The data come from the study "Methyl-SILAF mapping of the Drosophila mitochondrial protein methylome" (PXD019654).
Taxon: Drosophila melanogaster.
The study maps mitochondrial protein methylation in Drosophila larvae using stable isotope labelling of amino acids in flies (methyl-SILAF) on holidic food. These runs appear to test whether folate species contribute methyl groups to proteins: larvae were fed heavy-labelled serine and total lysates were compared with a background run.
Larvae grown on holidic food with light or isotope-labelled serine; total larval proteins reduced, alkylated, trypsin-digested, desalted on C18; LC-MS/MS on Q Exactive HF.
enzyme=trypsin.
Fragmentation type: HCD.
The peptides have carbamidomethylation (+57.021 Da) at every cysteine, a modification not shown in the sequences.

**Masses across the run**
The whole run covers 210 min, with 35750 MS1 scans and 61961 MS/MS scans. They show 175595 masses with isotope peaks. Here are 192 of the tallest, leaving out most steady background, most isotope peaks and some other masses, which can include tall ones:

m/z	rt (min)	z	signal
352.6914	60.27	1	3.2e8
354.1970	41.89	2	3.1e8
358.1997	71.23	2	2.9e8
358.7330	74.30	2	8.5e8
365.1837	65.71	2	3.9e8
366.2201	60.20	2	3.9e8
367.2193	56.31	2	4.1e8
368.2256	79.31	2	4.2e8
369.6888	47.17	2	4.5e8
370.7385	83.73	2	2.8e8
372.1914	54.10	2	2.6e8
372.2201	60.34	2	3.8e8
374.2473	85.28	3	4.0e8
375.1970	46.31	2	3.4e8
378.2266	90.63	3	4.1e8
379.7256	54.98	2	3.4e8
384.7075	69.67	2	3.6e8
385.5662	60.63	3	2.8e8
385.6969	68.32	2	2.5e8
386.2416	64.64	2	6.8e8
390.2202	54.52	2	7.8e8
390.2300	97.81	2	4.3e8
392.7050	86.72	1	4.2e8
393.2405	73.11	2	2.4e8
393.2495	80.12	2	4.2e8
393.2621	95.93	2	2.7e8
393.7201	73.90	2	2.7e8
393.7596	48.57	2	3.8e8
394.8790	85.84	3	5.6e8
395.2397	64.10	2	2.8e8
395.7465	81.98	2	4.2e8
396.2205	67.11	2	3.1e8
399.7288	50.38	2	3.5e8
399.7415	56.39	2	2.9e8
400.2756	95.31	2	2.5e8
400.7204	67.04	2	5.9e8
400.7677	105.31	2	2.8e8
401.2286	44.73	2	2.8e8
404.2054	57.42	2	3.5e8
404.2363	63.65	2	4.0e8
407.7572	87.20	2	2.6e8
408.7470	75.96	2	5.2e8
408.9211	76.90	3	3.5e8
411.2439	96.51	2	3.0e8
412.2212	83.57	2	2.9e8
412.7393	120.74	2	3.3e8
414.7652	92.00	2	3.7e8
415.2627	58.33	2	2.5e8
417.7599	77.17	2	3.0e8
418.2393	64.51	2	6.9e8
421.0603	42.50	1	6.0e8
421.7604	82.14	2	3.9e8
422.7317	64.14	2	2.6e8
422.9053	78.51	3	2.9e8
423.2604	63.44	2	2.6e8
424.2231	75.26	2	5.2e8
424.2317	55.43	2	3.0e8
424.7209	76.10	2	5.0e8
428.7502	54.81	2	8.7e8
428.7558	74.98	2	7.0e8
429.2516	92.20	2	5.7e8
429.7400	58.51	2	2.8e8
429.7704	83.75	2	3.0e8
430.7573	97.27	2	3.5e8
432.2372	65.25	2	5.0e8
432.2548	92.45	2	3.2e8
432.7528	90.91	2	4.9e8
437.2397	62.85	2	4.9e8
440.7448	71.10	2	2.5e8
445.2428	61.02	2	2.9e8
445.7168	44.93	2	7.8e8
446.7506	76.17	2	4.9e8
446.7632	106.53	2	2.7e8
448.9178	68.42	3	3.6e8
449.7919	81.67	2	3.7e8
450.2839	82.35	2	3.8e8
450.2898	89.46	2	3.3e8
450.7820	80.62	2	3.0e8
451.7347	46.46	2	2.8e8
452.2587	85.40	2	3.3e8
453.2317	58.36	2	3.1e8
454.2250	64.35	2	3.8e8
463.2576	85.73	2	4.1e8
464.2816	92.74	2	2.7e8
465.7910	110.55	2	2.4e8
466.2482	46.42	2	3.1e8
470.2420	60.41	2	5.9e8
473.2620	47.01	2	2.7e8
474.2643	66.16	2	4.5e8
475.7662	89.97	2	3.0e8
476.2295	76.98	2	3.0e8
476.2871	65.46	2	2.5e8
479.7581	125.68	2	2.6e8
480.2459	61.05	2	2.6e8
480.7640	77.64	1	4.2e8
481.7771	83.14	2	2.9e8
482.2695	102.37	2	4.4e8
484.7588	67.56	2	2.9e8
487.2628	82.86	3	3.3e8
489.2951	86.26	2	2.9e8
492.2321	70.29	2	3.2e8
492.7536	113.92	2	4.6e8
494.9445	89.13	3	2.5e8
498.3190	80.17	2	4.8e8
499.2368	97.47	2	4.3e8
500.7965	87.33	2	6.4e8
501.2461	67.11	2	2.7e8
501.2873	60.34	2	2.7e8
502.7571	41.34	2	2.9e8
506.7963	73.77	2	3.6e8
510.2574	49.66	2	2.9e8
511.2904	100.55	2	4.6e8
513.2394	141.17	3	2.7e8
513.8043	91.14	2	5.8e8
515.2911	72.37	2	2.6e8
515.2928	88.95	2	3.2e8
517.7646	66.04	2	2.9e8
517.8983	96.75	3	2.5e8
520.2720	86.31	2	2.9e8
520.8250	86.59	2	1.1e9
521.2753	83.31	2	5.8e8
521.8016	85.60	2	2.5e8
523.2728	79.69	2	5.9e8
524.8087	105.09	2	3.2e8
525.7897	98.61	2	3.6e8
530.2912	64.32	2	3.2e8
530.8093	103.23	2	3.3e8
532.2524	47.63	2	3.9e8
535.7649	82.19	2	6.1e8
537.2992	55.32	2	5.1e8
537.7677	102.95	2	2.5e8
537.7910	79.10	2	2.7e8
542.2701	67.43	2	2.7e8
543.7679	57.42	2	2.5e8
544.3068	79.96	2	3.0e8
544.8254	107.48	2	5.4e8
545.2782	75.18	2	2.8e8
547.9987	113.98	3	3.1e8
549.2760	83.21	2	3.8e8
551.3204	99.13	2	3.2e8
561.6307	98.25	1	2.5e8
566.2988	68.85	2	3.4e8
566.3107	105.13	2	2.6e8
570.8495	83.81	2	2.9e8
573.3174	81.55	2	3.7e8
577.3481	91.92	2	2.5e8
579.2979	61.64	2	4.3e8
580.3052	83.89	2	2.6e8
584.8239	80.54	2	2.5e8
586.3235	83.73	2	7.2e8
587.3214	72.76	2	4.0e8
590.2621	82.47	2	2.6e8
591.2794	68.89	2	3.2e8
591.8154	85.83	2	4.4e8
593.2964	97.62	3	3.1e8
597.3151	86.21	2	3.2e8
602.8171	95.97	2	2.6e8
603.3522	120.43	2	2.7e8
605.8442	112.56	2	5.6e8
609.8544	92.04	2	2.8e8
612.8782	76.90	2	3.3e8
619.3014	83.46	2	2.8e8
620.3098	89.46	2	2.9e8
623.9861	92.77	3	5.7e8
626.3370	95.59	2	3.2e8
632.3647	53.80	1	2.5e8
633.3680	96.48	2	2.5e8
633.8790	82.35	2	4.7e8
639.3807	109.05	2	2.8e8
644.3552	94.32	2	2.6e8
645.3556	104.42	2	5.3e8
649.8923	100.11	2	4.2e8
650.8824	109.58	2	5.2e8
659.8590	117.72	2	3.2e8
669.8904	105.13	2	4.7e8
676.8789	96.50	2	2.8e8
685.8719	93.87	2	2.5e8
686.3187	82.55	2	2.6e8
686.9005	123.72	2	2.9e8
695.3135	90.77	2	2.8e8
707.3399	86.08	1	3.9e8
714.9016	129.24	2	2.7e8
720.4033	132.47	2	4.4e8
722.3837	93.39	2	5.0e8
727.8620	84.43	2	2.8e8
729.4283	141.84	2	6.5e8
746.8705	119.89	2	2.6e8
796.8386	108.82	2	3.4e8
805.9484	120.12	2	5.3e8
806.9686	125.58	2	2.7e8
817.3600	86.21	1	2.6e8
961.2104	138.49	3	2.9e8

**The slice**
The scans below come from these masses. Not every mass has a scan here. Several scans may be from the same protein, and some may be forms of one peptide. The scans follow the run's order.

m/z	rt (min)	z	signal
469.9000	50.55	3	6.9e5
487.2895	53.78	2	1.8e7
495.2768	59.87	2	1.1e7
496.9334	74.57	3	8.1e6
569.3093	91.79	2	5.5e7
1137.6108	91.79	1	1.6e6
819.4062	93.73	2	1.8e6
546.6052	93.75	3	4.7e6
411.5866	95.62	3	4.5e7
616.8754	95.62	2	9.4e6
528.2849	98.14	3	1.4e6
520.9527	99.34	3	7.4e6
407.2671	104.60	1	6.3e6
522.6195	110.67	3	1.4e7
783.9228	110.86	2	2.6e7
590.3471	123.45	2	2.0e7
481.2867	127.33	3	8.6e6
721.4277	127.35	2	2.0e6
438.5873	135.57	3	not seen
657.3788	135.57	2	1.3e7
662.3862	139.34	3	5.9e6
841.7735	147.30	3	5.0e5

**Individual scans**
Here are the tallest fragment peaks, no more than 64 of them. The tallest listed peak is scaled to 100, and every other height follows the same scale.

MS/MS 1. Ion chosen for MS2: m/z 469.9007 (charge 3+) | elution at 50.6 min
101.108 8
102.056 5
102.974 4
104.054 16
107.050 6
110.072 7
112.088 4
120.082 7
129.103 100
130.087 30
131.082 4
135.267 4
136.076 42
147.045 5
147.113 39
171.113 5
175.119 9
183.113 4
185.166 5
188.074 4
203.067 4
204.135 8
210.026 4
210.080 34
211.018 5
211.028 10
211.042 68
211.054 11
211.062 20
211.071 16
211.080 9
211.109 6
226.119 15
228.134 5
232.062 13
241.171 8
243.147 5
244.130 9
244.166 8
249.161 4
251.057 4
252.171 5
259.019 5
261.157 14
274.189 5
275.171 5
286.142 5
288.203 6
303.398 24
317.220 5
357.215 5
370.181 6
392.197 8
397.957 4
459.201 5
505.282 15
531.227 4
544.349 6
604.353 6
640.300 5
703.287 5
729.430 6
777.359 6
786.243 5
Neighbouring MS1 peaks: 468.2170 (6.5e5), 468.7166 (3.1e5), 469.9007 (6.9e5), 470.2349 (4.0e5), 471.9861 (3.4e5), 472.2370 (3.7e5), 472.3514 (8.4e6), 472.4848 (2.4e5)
Annotation: y1 147.11, y2 261.16, y2++ 131.08, y3 392.20, y4 505.28, y5 604.35, y11++ 640.30, b2 244.13, y1-H2O 129.10, y1-NH3 130.09, y2-H2O 243.15, b2-H2O 226.12, a1 101.11, immonium M 104.05
First choice: KDDDKSDVLMNK
Confidence: 99%
Other candidates: none
Source protein: Probable cytochrome P450 12c1, mitochondrial (Cyp12c1, Q9VVR9)

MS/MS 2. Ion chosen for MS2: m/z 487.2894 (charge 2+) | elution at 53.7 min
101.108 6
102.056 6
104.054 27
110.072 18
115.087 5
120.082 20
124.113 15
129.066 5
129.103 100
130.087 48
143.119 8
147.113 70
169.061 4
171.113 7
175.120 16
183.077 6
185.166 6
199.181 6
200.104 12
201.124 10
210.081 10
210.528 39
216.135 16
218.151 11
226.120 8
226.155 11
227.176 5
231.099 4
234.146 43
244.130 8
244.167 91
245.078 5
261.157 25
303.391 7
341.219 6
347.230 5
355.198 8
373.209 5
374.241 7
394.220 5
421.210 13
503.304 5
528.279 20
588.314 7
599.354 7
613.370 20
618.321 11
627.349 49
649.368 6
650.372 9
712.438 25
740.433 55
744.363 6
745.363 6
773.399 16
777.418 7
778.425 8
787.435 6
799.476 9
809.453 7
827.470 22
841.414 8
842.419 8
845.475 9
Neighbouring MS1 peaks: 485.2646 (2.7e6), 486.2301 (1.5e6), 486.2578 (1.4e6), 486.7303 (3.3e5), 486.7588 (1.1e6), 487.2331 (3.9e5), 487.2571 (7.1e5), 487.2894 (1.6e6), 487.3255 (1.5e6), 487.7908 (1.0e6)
Annotation: y1 147.11, y2 234.15, y3 347.23, b4 528.28, b5 627.35, b6 740.43, b7 827.47, y1-H2O 129.10, y1-NH3 130.09, y2-H2O 216.14, b7-H2O 809.45, a5 599.35, a6 712.44, a7 799.48, immonium K 101.11, immonium E 102.06
First choice: LREEVLSK
Confidence: 95%
Other candidates: none
Source protein: Probable cytochrome P450 12c1, mitochondrial (Cyp12c1, Q9VVR9)

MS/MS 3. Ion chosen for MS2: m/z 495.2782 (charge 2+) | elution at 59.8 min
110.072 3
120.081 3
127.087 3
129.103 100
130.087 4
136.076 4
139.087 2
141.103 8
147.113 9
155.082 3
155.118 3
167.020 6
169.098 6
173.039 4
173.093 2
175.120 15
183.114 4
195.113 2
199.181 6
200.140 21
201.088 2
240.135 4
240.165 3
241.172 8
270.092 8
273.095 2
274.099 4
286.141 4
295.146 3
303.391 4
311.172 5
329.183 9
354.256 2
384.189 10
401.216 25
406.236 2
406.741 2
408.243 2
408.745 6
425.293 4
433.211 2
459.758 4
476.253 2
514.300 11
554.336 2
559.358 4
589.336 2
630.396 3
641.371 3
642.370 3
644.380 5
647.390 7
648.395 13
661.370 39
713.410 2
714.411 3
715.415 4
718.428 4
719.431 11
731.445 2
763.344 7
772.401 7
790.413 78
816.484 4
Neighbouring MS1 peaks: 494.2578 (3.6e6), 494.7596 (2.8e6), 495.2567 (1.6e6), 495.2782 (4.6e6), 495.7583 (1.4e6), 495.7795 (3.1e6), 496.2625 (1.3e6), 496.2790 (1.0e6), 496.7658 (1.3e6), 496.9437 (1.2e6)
Annotation: y1 175.12, y3 401.22, y4 514.30, y5 661.37, y6 790.41, y7++ 459.76, b2 200.14, b3 329.18, b4 476.25, b5 589.34, y3-NH3 384.19, y6-H2O 772.40, b2-NH3 183.11, b3-H2O 311.17, immonium F 120.08
First choice: AKEFIPER
Confidence: 99%
Other candidates: none
Source protein: Probable cytochrome P450 12c1, mitochondrial (Cyp12c1, Q9VVR9)

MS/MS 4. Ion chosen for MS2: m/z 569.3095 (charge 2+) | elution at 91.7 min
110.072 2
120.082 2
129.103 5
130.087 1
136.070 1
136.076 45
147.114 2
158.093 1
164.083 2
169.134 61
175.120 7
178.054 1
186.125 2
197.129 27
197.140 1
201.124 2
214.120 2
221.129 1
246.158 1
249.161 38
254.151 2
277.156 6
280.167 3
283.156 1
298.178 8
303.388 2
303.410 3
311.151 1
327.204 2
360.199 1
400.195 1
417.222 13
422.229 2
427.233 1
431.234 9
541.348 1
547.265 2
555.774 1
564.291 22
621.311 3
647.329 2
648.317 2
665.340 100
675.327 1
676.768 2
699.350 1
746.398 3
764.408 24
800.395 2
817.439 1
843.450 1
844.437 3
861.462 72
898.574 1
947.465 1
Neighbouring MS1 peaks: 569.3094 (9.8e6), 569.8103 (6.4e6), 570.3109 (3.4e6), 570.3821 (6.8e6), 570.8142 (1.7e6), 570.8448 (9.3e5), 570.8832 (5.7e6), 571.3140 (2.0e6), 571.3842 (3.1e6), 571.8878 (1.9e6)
Annotation: y1 175.12, y2 246.16, y3 360.20, y4 417.22, y5 564.29, y6 665.34, y7 764.41, y8 861.46, y8++ 431.23, b2 277.16, y1-NH3 158.09, y4-NH3 400.20, y5-NH3 547.27, y6-H2O 647.33, y6-NH3 648.32, y7-H2O 746.40, y8-H2O 843.45, y8-NH3 844.44, y8-H2O++ 422.23, a2 249.16, int. PV-CO 169.13, int. PV 197.13, int. VT 201.12, int. PVT-H2O 280.17, int. PVT 298.18, immonium F 120.08, immonium Y 136.08
First choice: LYPVTFGNAR
Confidence: 99%
Other candidates: none
Source protein: Probable cytochrome P450 12c1, mitochondrial (Cyp12c1, Q9VVR9)

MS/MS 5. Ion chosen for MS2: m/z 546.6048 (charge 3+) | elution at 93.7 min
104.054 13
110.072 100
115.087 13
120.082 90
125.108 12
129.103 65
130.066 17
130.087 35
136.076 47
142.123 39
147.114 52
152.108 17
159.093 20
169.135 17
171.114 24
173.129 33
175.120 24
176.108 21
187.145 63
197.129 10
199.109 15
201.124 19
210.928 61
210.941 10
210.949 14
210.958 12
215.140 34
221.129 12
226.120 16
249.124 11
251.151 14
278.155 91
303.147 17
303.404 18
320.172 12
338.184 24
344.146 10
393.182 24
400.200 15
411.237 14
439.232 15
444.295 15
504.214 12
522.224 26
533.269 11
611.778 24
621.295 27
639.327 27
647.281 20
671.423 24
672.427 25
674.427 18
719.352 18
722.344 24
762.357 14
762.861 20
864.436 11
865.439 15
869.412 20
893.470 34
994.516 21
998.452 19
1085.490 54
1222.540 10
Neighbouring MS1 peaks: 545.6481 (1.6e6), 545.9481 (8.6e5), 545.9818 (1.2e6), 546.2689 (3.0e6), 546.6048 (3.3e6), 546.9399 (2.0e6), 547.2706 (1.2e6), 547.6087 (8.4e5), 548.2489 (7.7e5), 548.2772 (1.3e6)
Annotation: y1 147.11, y2 278.16, y3 393.18, y4 522.22, y5 621.30, y6 722.34, y7 869.41, y8 998.45, y9 1085.49, y10 1222.54, y10++ 611.78, y13++ 762.36, b2 215.14, y1-H2O 129.10, y1-NH3 130.09, y4-H2O 504.21, b2-H2O 197.13, a2 187.15, int. SL-CO 173.13, int. SL 201.12, int. FT-CO 221.13, int. FT 249.12, int. LH 251.15, int. SLH-H2O 320.17, int. SLH 338.18, int. VED 344.15, int. TSLH 439.23, immonium M 104.05, immonium H 110.07, immonium F 120.08, y13++ iso1 762.86
First choice: LTSLHSEFTVEDMK selected as M+1
Confidence: 99%
Other candidates: none
Source protein: Probable cytochrome P450 12c1, mitochondrial (Cyp12c1, Q9VVR9)

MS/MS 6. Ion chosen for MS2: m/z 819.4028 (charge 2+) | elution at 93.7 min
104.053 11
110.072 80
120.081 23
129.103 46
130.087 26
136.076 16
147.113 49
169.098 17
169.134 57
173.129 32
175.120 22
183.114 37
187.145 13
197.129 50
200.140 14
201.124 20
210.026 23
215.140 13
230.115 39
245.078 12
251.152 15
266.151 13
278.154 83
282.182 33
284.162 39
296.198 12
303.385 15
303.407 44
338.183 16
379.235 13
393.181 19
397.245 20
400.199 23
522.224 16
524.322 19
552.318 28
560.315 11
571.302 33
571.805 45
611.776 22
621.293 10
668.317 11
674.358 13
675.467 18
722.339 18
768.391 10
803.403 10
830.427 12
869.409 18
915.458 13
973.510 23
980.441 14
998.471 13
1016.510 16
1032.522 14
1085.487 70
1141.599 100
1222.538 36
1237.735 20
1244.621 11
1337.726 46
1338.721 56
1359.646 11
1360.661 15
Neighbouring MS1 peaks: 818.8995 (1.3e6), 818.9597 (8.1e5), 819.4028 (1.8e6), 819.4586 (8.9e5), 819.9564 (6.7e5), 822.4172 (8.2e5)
Annotation: y1 147.11, y2 278.15, y3 393.18, y4 522.22, y5 621.29, y6 722.34, y7 869.41, y9 1085.49, y10 1222.54, y10++ 611.78, y11++ 668.32, b2 215.14, b5 552.32, b7 768.39, b8 915.46, b9 1016.51, b11 1244.62, b12 1359.65, y1-H2O 129.10, y1-NH3 130.09, y8-H2O 980.44, b2-H2O 197.13, b3-H2O 284.16, b4-H2O 397.25, a2 187.15, a5 524.32, int. SL-CO 173.13, int. SL-H2O 183.11, int. SL 201.12, int. ED 245.08, int. LH 251.15, int. SLH 338.18, immonium M 104.05, immonium H 110.07, immonium F 120.08, b12 iso1 1360.66
First choice: LTSLHSEFTVEDMK selected as M+1
Confidence: 99%
Other candidates: none
Source protein: Probable cytochrome P450 12c1, mitochondrial (Cyp12c1, Q9VVR9)

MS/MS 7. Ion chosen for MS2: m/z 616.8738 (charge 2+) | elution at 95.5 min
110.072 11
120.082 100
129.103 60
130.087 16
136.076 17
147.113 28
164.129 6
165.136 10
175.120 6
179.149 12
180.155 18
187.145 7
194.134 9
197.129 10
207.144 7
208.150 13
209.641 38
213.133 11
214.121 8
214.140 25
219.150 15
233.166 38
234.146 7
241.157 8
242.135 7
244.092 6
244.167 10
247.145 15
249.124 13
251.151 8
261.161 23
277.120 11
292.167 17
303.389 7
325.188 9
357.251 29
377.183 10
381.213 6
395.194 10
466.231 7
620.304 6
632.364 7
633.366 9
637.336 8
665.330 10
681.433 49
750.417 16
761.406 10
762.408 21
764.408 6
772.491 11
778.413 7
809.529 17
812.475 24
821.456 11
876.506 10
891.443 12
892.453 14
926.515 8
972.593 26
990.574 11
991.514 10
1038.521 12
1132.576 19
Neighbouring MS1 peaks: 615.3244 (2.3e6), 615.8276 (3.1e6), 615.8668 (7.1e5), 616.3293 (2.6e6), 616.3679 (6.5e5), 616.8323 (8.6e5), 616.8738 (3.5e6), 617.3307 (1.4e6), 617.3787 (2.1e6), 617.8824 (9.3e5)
Annotation: y1 147.11, y3 357.25, y6 681.43, y7 809.53, y8 972.59, b2 261.16, b5++ 325.19, b7 876.51, y1-H2O 129.10, y1-NH3 130.09, a2 233.17, immonium F 120.08, immonium Y 136.08
First choice: FLYKPNIPLK
Confidence: 99%
Other candidates: none
Source protein: Probable cytochrome P450 12c1, mitochondrial (Cyp12c1, Q9VVR9)

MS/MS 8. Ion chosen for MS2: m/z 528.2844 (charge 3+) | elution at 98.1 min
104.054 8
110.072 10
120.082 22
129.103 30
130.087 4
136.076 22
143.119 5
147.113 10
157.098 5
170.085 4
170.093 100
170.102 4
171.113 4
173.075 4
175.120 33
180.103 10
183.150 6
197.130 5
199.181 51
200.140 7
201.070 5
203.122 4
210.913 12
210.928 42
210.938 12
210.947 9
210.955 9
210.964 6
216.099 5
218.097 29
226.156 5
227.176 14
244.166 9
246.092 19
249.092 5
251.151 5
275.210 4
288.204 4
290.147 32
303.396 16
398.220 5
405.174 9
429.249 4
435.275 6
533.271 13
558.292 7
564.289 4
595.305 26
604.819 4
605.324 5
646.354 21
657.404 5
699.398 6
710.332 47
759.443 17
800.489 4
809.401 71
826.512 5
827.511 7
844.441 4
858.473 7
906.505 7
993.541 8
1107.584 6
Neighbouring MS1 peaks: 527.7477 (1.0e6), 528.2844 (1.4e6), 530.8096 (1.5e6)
Annotation: y1 175.12, y2 290.15, y3 405.17, y4 533.27, y5 646.35, y6 759.44, y7 906.51, y8 993.54, y9 1107.58, y10++ 604.82, b2 227.18, a2 199.18, immonium M 104.05, immonium F 120.08, y10++ iso1 605.32
First choice: LLM(ox)TNSFLLKDDR selected as M+1
Confidence: 99%
Other candidates: none
Source protein: Probable cytochrome P450 12c1, mitochondrial (Cyp12c1, Q9VVR9)

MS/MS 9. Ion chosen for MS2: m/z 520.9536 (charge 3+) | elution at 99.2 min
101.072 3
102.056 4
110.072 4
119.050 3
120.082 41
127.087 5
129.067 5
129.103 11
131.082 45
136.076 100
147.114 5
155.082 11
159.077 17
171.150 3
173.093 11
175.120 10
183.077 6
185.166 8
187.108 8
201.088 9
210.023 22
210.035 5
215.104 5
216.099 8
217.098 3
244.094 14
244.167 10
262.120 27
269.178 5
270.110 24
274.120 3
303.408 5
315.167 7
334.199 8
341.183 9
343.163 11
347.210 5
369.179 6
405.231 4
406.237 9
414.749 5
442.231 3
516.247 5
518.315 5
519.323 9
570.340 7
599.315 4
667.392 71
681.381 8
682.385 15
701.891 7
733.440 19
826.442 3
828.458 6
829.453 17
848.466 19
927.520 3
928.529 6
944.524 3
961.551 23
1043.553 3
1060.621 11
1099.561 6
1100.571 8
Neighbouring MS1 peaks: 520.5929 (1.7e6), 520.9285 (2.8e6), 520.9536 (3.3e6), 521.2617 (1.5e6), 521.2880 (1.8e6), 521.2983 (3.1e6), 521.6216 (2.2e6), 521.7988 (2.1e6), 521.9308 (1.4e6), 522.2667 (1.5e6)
Annotation: y1 147.11, y2 244.17, y6 733.44, y7 848.47, y8 961.55, y9 1060.62, y13++ 701.89, b2 159.08, b3 216.10, y1-H2O 129.10, y8-NH3 944.52, a2 131.08, int. GAD 244.09, int. GADV 343.16, immonium Y 136.08
First choice: SAGADVVLDGYRIPK
Confidence: 99%
Other candidates: none
Source protein: Probable cytochrome P450 12c1, mitochondrial (Cyp12c1, Q9VVR9)

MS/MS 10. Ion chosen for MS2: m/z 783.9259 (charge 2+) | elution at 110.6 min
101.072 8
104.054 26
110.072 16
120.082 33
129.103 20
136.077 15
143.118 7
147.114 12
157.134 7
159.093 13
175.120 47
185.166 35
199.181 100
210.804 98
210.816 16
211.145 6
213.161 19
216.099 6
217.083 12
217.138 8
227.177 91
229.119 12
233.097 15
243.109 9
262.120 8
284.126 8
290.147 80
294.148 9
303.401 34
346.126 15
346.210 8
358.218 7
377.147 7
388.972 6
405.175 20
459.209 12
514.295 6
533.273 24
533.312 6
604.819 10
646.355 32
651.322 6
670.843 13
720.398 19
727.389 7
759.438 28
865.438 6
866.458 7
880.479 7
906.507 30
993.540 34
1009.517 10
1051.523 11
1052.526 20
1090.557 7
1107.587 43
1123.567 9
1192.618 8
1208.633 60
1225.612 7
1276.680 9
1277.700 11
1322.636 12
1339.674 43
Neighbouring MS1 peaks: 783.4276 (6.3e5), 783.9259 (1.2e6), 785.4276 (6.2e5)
Annotation: y1 175.12, y2 290.15, y3 405.18, y4 533.27, y5 646.36, y6 759.44, y7 906.51, y8 993.54, y9 1107.59, y10 1208.63, y10++ 604.82, y11 1339.67, b2 227.18, b3 358.22, y9-NH3 1090.56, y11-NH3 1322.64, a2 199.18, int. TN 216.10, int. MT 233.10, immonium M 104.05, immonium F 120.08
First choice: LLMTNSFLLKDDR selected as M+1
Confidence: 99%
Other candidates: none
Source protein: Probable cytochrome P450 12c1, mitochondrial (Cyp12c1, Q9VVR9)

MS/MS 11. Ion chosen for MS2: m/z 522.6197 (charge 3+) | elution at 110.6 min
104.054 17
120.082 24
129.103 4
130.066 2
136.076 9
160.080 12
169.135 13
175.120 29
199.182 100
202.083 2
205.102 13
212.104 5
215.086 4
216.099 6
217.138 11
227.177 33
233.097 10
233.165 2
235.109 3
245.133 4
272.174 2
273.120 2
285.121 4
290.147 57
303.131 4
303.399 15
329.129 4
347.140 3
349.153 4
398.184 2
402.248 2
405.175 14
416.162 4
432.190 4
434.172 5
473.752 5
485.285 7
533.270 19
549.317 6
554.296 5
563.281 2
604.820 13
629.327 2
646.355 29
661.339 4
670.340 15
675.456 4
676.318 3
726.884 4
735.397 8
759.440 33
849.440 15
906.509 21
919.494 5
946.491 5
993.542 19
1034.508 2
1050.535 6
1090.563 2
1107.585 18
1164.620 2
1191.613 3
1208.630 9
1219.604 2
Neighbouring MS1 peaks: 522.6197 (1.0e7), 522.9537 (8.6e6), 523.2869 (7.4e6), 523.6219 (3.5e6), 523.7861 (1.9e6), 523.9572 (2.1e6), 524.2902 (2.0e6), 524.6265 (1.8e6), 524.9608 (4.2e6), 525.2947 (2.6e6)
Annotation: y1 175.12, y2 290.15, y3 405.18, y4 533.27, y5 646.36, y6 759.44, y7 906.51, y8 993.54, y9 1107.59, y9++ 554.30, y10 1208.63, y10++ 604.82, y11++ 670.34, y12++ 726.88, b2 227.18, y2-NH3 273.12, y5-NH3 629.33, y9-NH3 1090.56, y10-NH3 1191.61, y11-H2O++ 661.34, a2 199.18, int. NS 202.08, int. MT-CO 205.10, int. MT-H2O 215.09, int. TN 216.10, int. LM-CO 217.14, int. MT 233.10, int. SF 235.11, int. LM 245.13, int. TNS-H2O 285.12, int. TNS 303.13, int. MTN-H2O 329.13, int. MTN 347.14, int. NSF 349.15, int. MTNS 434.17, immonium M 104.05, immonium F 120.08
First choice: LLMTNSFLLKDDR
Confidence: 99%
Other candidates: none
Source protein: Probable cytochrome P450 12c1, mitochondrial (Cyp12c1, Q9VVR9)
Another precursor seems to contribute: VPNWFLNR, charge 2, m/z 523.29; its peaks: y3 402.25, y4 549.32, y5 735.40, y6 849.44, y7 946.49

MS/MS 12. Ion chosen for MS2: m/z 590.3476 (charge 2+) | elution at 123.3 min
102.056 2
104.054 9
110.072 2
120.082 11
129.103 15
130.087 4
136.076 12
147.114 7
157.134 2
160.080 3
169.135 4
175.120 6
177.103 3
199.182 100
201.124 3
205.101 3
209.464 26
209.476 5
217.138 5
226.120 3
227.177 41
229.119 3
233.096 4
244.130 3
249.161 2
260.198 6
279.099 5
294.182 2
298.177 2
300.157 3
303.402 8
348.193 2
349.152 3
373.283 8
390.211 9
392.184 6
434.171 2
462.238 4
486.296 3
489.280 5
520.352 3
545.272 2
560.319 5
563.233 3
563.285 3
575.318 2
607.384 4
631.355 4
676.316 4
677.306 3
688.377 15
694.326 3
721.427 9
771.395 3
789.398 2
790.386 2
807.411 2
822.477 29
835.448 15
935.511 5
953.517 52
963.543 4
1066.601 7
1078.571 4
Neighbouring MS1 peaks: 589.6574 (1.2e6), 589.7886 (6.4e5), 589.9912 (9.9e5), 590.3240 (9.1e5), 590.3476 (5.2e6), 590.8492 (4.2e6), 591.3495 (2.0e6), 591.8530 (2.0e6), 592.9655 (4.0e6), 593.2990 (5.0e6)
Against scan 11, this peptide measures about 386.16 Da lighter. Recurring here: scan 11's b2. Shifted by that mass: scan 11's y4 to 147.11 (y1 here), y5 to 260.20 (y2 here), y6 to 373.28 (y3 here), y7 to 520.35 (y4 here), y8 to 607.38 (y5 here).
Annotation: y1 147.11, y2 260.20, y3 373.28, y4 520.35, y5 607.38, y6 721.43, y7 822.48, y8 953.52, y9 1066.60, b2 227.18, b7 807.41, y1-H2O 129.10, y1-NH3 130.09, y8-H2O 935.51, b7-H2O 789.40, b7-NH3 790.39, a2 199.18, int. MT-CO 205.10, int. MT 233.10, int. SFL 348.19, int. NSF 349.15, int. MTNS 434.17, int. NSFL 462.24, immonium M 104.05, immonium F 120.08
First choice: LLMTNSFLLK
Confidence: 99%
Other candidates: none
Source protein: Probable cytochrome P450 12c1, mitochondrial (Cyp12c1, Q9VVR9)
Another precursor seems to contribute: LLYDLADKFGAAVGASR, charge 3, m/z 589.66; its peaks: y1 175.12, y4 390.21, y5 489.28, y6 560.32, y7 631.36, y8 688.38, y9 835.45, y10 963.54, y11 1078.57

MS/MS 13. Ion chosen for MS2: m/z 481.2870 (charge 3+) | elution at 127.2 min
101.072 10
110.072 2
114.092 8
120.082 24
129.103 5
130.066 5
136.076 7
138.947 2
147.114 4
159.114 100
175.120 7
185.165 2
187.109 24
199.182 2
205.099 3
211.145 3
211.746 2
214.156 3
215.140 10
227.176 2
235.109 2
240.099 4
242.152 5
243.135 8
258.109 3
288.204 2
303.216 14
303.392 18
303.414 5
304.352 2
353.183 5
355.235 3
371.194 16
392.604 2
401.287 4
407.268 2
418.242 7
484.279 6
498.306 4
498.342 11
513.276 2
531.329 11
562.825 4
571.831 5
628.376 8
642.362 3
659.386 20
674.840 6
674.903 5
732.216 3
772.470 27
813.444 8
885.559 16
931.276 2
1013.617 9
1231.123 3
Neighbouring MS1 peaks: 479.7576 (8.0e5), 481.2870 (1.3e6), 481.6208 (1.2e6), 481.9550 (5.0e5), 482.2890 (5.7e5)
Annotation: y1 147.11, y2 303.22, y3 418.24, y4 531.33, y5 659.39, y6 772.47, y7 885.56, y8 1013.62, y9++ 571.83, y10++ 628.38, b2 187.11, y1-H2O 129.10, y5-NH3 642.36, y8-H2O++ 498.31, y9-H2O++ 562.83, a2 159.11, int. LL-CO 199.18, int. QL-CO 214.16, int. LE-CO 215.14, int. LL 227.18, int. EQ-H2O 240.10, int. QL 242.15, int. LE 243.14, int. EQ 258.11, int. LEQ-H2O 353.18, int. QLL 355.24, int. LEQ 371.19, int. LEQL 484.28, immonium Q 101.07
First choice: SVLEQLLQIDRK
Confidence: 99%
Other candidates: none
Source protein: Probable cytochrome P450 12c1, mitochondrial (Cyp12c1, Q9VVR9)

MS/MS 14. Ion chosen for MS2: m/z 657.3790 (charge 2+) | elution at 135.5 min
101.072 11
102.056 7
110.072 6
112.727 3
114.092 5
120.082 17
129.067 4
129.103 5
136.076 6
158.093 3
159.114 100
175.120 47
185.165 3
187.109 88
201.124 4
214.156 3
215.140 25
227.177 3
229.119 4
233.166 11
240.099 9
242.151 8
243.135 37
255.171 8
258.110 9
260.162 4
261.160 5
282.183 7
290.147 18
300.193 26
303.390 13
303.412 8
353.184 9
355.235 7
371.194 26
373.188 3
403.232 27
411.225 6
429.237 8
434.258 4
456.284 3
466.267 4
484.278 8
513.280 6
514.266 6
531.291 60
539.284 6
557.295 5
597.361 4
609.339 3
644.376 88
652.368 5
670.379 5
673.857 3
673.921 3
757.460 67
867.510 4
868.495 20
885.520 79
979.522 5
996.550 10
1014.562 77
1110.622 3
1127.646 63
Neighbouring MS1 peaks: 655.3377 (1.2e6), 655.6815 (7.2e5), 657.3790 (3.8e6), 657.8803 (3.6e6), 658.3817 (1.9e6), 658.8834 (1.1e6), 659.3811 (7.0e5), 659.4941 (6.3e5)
Relative to scan 13, this peptide measures about 128.10 Da lighter. Recurring here: scan 13's b2. Moved by the same mass: scan 13's y2 to 175.12 (y1 here), y3 to 290.15 (y2 here), y4 to 403.23 (y3 here), y5 to 531.29 (y4 here), y6 to 644.38 (y5 here).
Annotation: y1 175.12, y2 290.15, y3 403.23, y4 531.29, y5 644.38, y6 757.46, y7 885.52, y8 1014.56, y9 1127.65, b2 187.11, b3 300.19, b4 429.24, b5 557.30, b6 670.38, y1-NH3 158.09, y4-H2O 513.28, y4-NH3 514.27, y7-H2O 867.51, y7-NH3 868.50, y7-H2O++ 434.26, y8-H2O 996.55, y9-NH3 1110.62, b3-H2O 282.18, b4-H2O 411.23, b5-H2O 539.28, b6-H2O 652.37, a2 159.11, int. ID-CO 201.12, int. QL-CO 214.16, int. LE-CO 215.14, int. LL 227.18, int. ID 229.12, int. EQ-H2O 240.10, int. QL 242.15, int. LE 243.14, int. EQ 258.11, int. LEQ-H2O 353.18, int. QLL 355.24, int. LEQ 371.19, int. LEQL 484.28, immonium Q 101.07, immonium E 102.06
First choice: SVLEQLLQIDR
Confidence: 99%
Other candidates: none
Source protein: Probable cytochrome P450 12c1, mitochondrial (Cyp12c1, Q9VVR9)

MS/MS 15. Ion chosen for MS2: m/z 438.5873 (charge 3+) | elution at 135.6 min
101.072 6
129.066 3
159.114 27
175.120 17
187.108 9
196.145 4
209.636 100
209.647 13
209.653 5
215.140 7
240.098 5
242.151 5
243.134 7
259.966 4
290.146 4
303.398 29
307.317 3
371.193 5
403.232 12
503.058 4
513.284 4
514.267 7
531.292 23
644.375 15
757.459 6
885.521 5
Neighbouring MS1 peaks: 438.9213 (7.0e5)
Same neutral mass as scan 14, in a different charge state and at about the same time. The peaks in common include that scan's b2, y1, y2, y3, y4, y5, y6 and y7.
Annotation: y1 175.12, y2 290.15, y3 403.23, y4 531.29, y5 644.38, y6 757.46, y7 885.52, b2 187.11, y4-H2O 513.28, y4-NH3 514.27, a2 159.11, int. LEQ 371.19, immonium Q 101.07
First choice: SVLEQLLQIDR
Confidence: 99%
Other candidates: none
Source protein: Probable cytochrome P450 12c1, mitochondrial (Cyp12c1, Q9VVR9)

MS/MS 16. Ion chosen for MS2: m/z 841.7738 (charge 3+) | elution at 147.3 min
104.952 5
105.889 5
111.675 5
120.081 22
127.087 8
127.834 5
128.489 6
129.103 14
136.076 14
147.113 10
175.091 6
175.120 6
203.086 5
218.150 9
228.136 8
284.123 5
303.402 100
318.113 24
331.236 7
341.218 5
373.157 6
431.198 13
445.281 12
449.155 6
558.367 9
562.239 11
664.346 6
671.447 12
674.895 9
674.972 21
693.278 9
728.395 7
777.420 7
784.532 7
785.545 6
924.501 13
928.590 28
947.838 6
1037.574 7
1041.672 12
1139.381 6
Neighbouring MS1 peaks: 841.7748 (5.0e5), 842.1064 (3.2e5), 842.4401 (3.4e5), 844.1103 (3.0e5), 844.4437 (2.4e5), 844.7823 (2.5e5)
Annotation: y1 147.11, y2 218.15, y3 331.24, y4 445.28, y5 558.37, y6 671.45, y7 784.53, y9 928.59, y10 1041.67, b2 203.09, b3 318.11, b4 449.16, b5 562.24, b6 693.28, y1-H2O 129.10, a2 175.09, int. LLN 341.22
First choice: AMDMLMGGVDTTSTAISGILLNLAK
Confidence: 99%
Other candidates: none
Source protein: Probable cytochrome P450 12c1, mitochondrial (Cyp12c1, Q9VVR9)

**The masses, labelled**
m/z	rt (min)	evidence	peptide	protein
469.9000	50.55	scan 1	KDDDKSDVLMNK	Cyp12c1
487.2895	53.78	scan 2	LREEVLSK	Cyp12c1
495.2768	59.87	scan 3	AKEFIPER	Cyp12c1
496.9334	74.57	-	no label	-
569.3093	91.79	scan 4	LYPVTFGNAR	Cyp12c1
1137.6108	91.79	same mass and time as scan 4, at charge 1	LYPVTFGNAR	Cyp12c1
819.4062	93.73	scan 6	LTSLHSEFTVEDMK selected as M+1	Cyp12c1
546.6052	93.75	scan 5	LTSLHSEFTVEDMK selected as M+1	Cyp12c1
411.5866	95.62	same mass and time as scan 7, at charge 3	FLYKPNIPLK	Cyp12c1
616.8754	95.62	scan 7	FLYKPNIPLK	Cyp12c1
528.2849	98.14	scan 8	LLM(ox)TNSFLLKDDR selected as M+1	Cyp12c1
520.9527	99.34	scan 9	SAGADVVLDGYRIPK	Cyp12c1
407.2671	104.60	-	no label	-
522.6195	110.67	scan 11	LLMTNSFLLKDDR	Cyp12c1
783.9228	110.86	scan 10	LLMTNSFLLKDDR selected as M+1	Cyp12c1
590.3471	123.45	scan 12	LLMTNSFLLK	Cyp12c1
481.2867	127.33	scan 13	SVLEQLLQIDRK	Cyp12c1
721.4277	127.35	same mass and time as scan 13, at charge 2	SVLEQLLQIDRK	Cyp12c1
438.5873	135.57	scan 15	SVLEQLLQIDR	Cyp12c1
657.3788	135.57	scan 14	SVLEQLLQIDR	Cyp12c1
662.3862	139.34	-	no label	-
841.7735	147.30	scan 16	AMDMLMGGVDTTSTAISGILLNLAK	Cyp12c1

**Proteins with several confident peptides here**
- Scans 1, 2, 3, 4, 5, 6, 7, 8, 9, 10, 11, 12, 13, 14, 15 and 16: 12 peptides of Probable cytochrome P450 12c1, mitochondrial (Cyp12c1, Q9VVR9). These scans cover residues 300-311, 317-341, 349-370, 385-409, 413-425, 430-437, 442-453 and 507-516 of its 524 residues.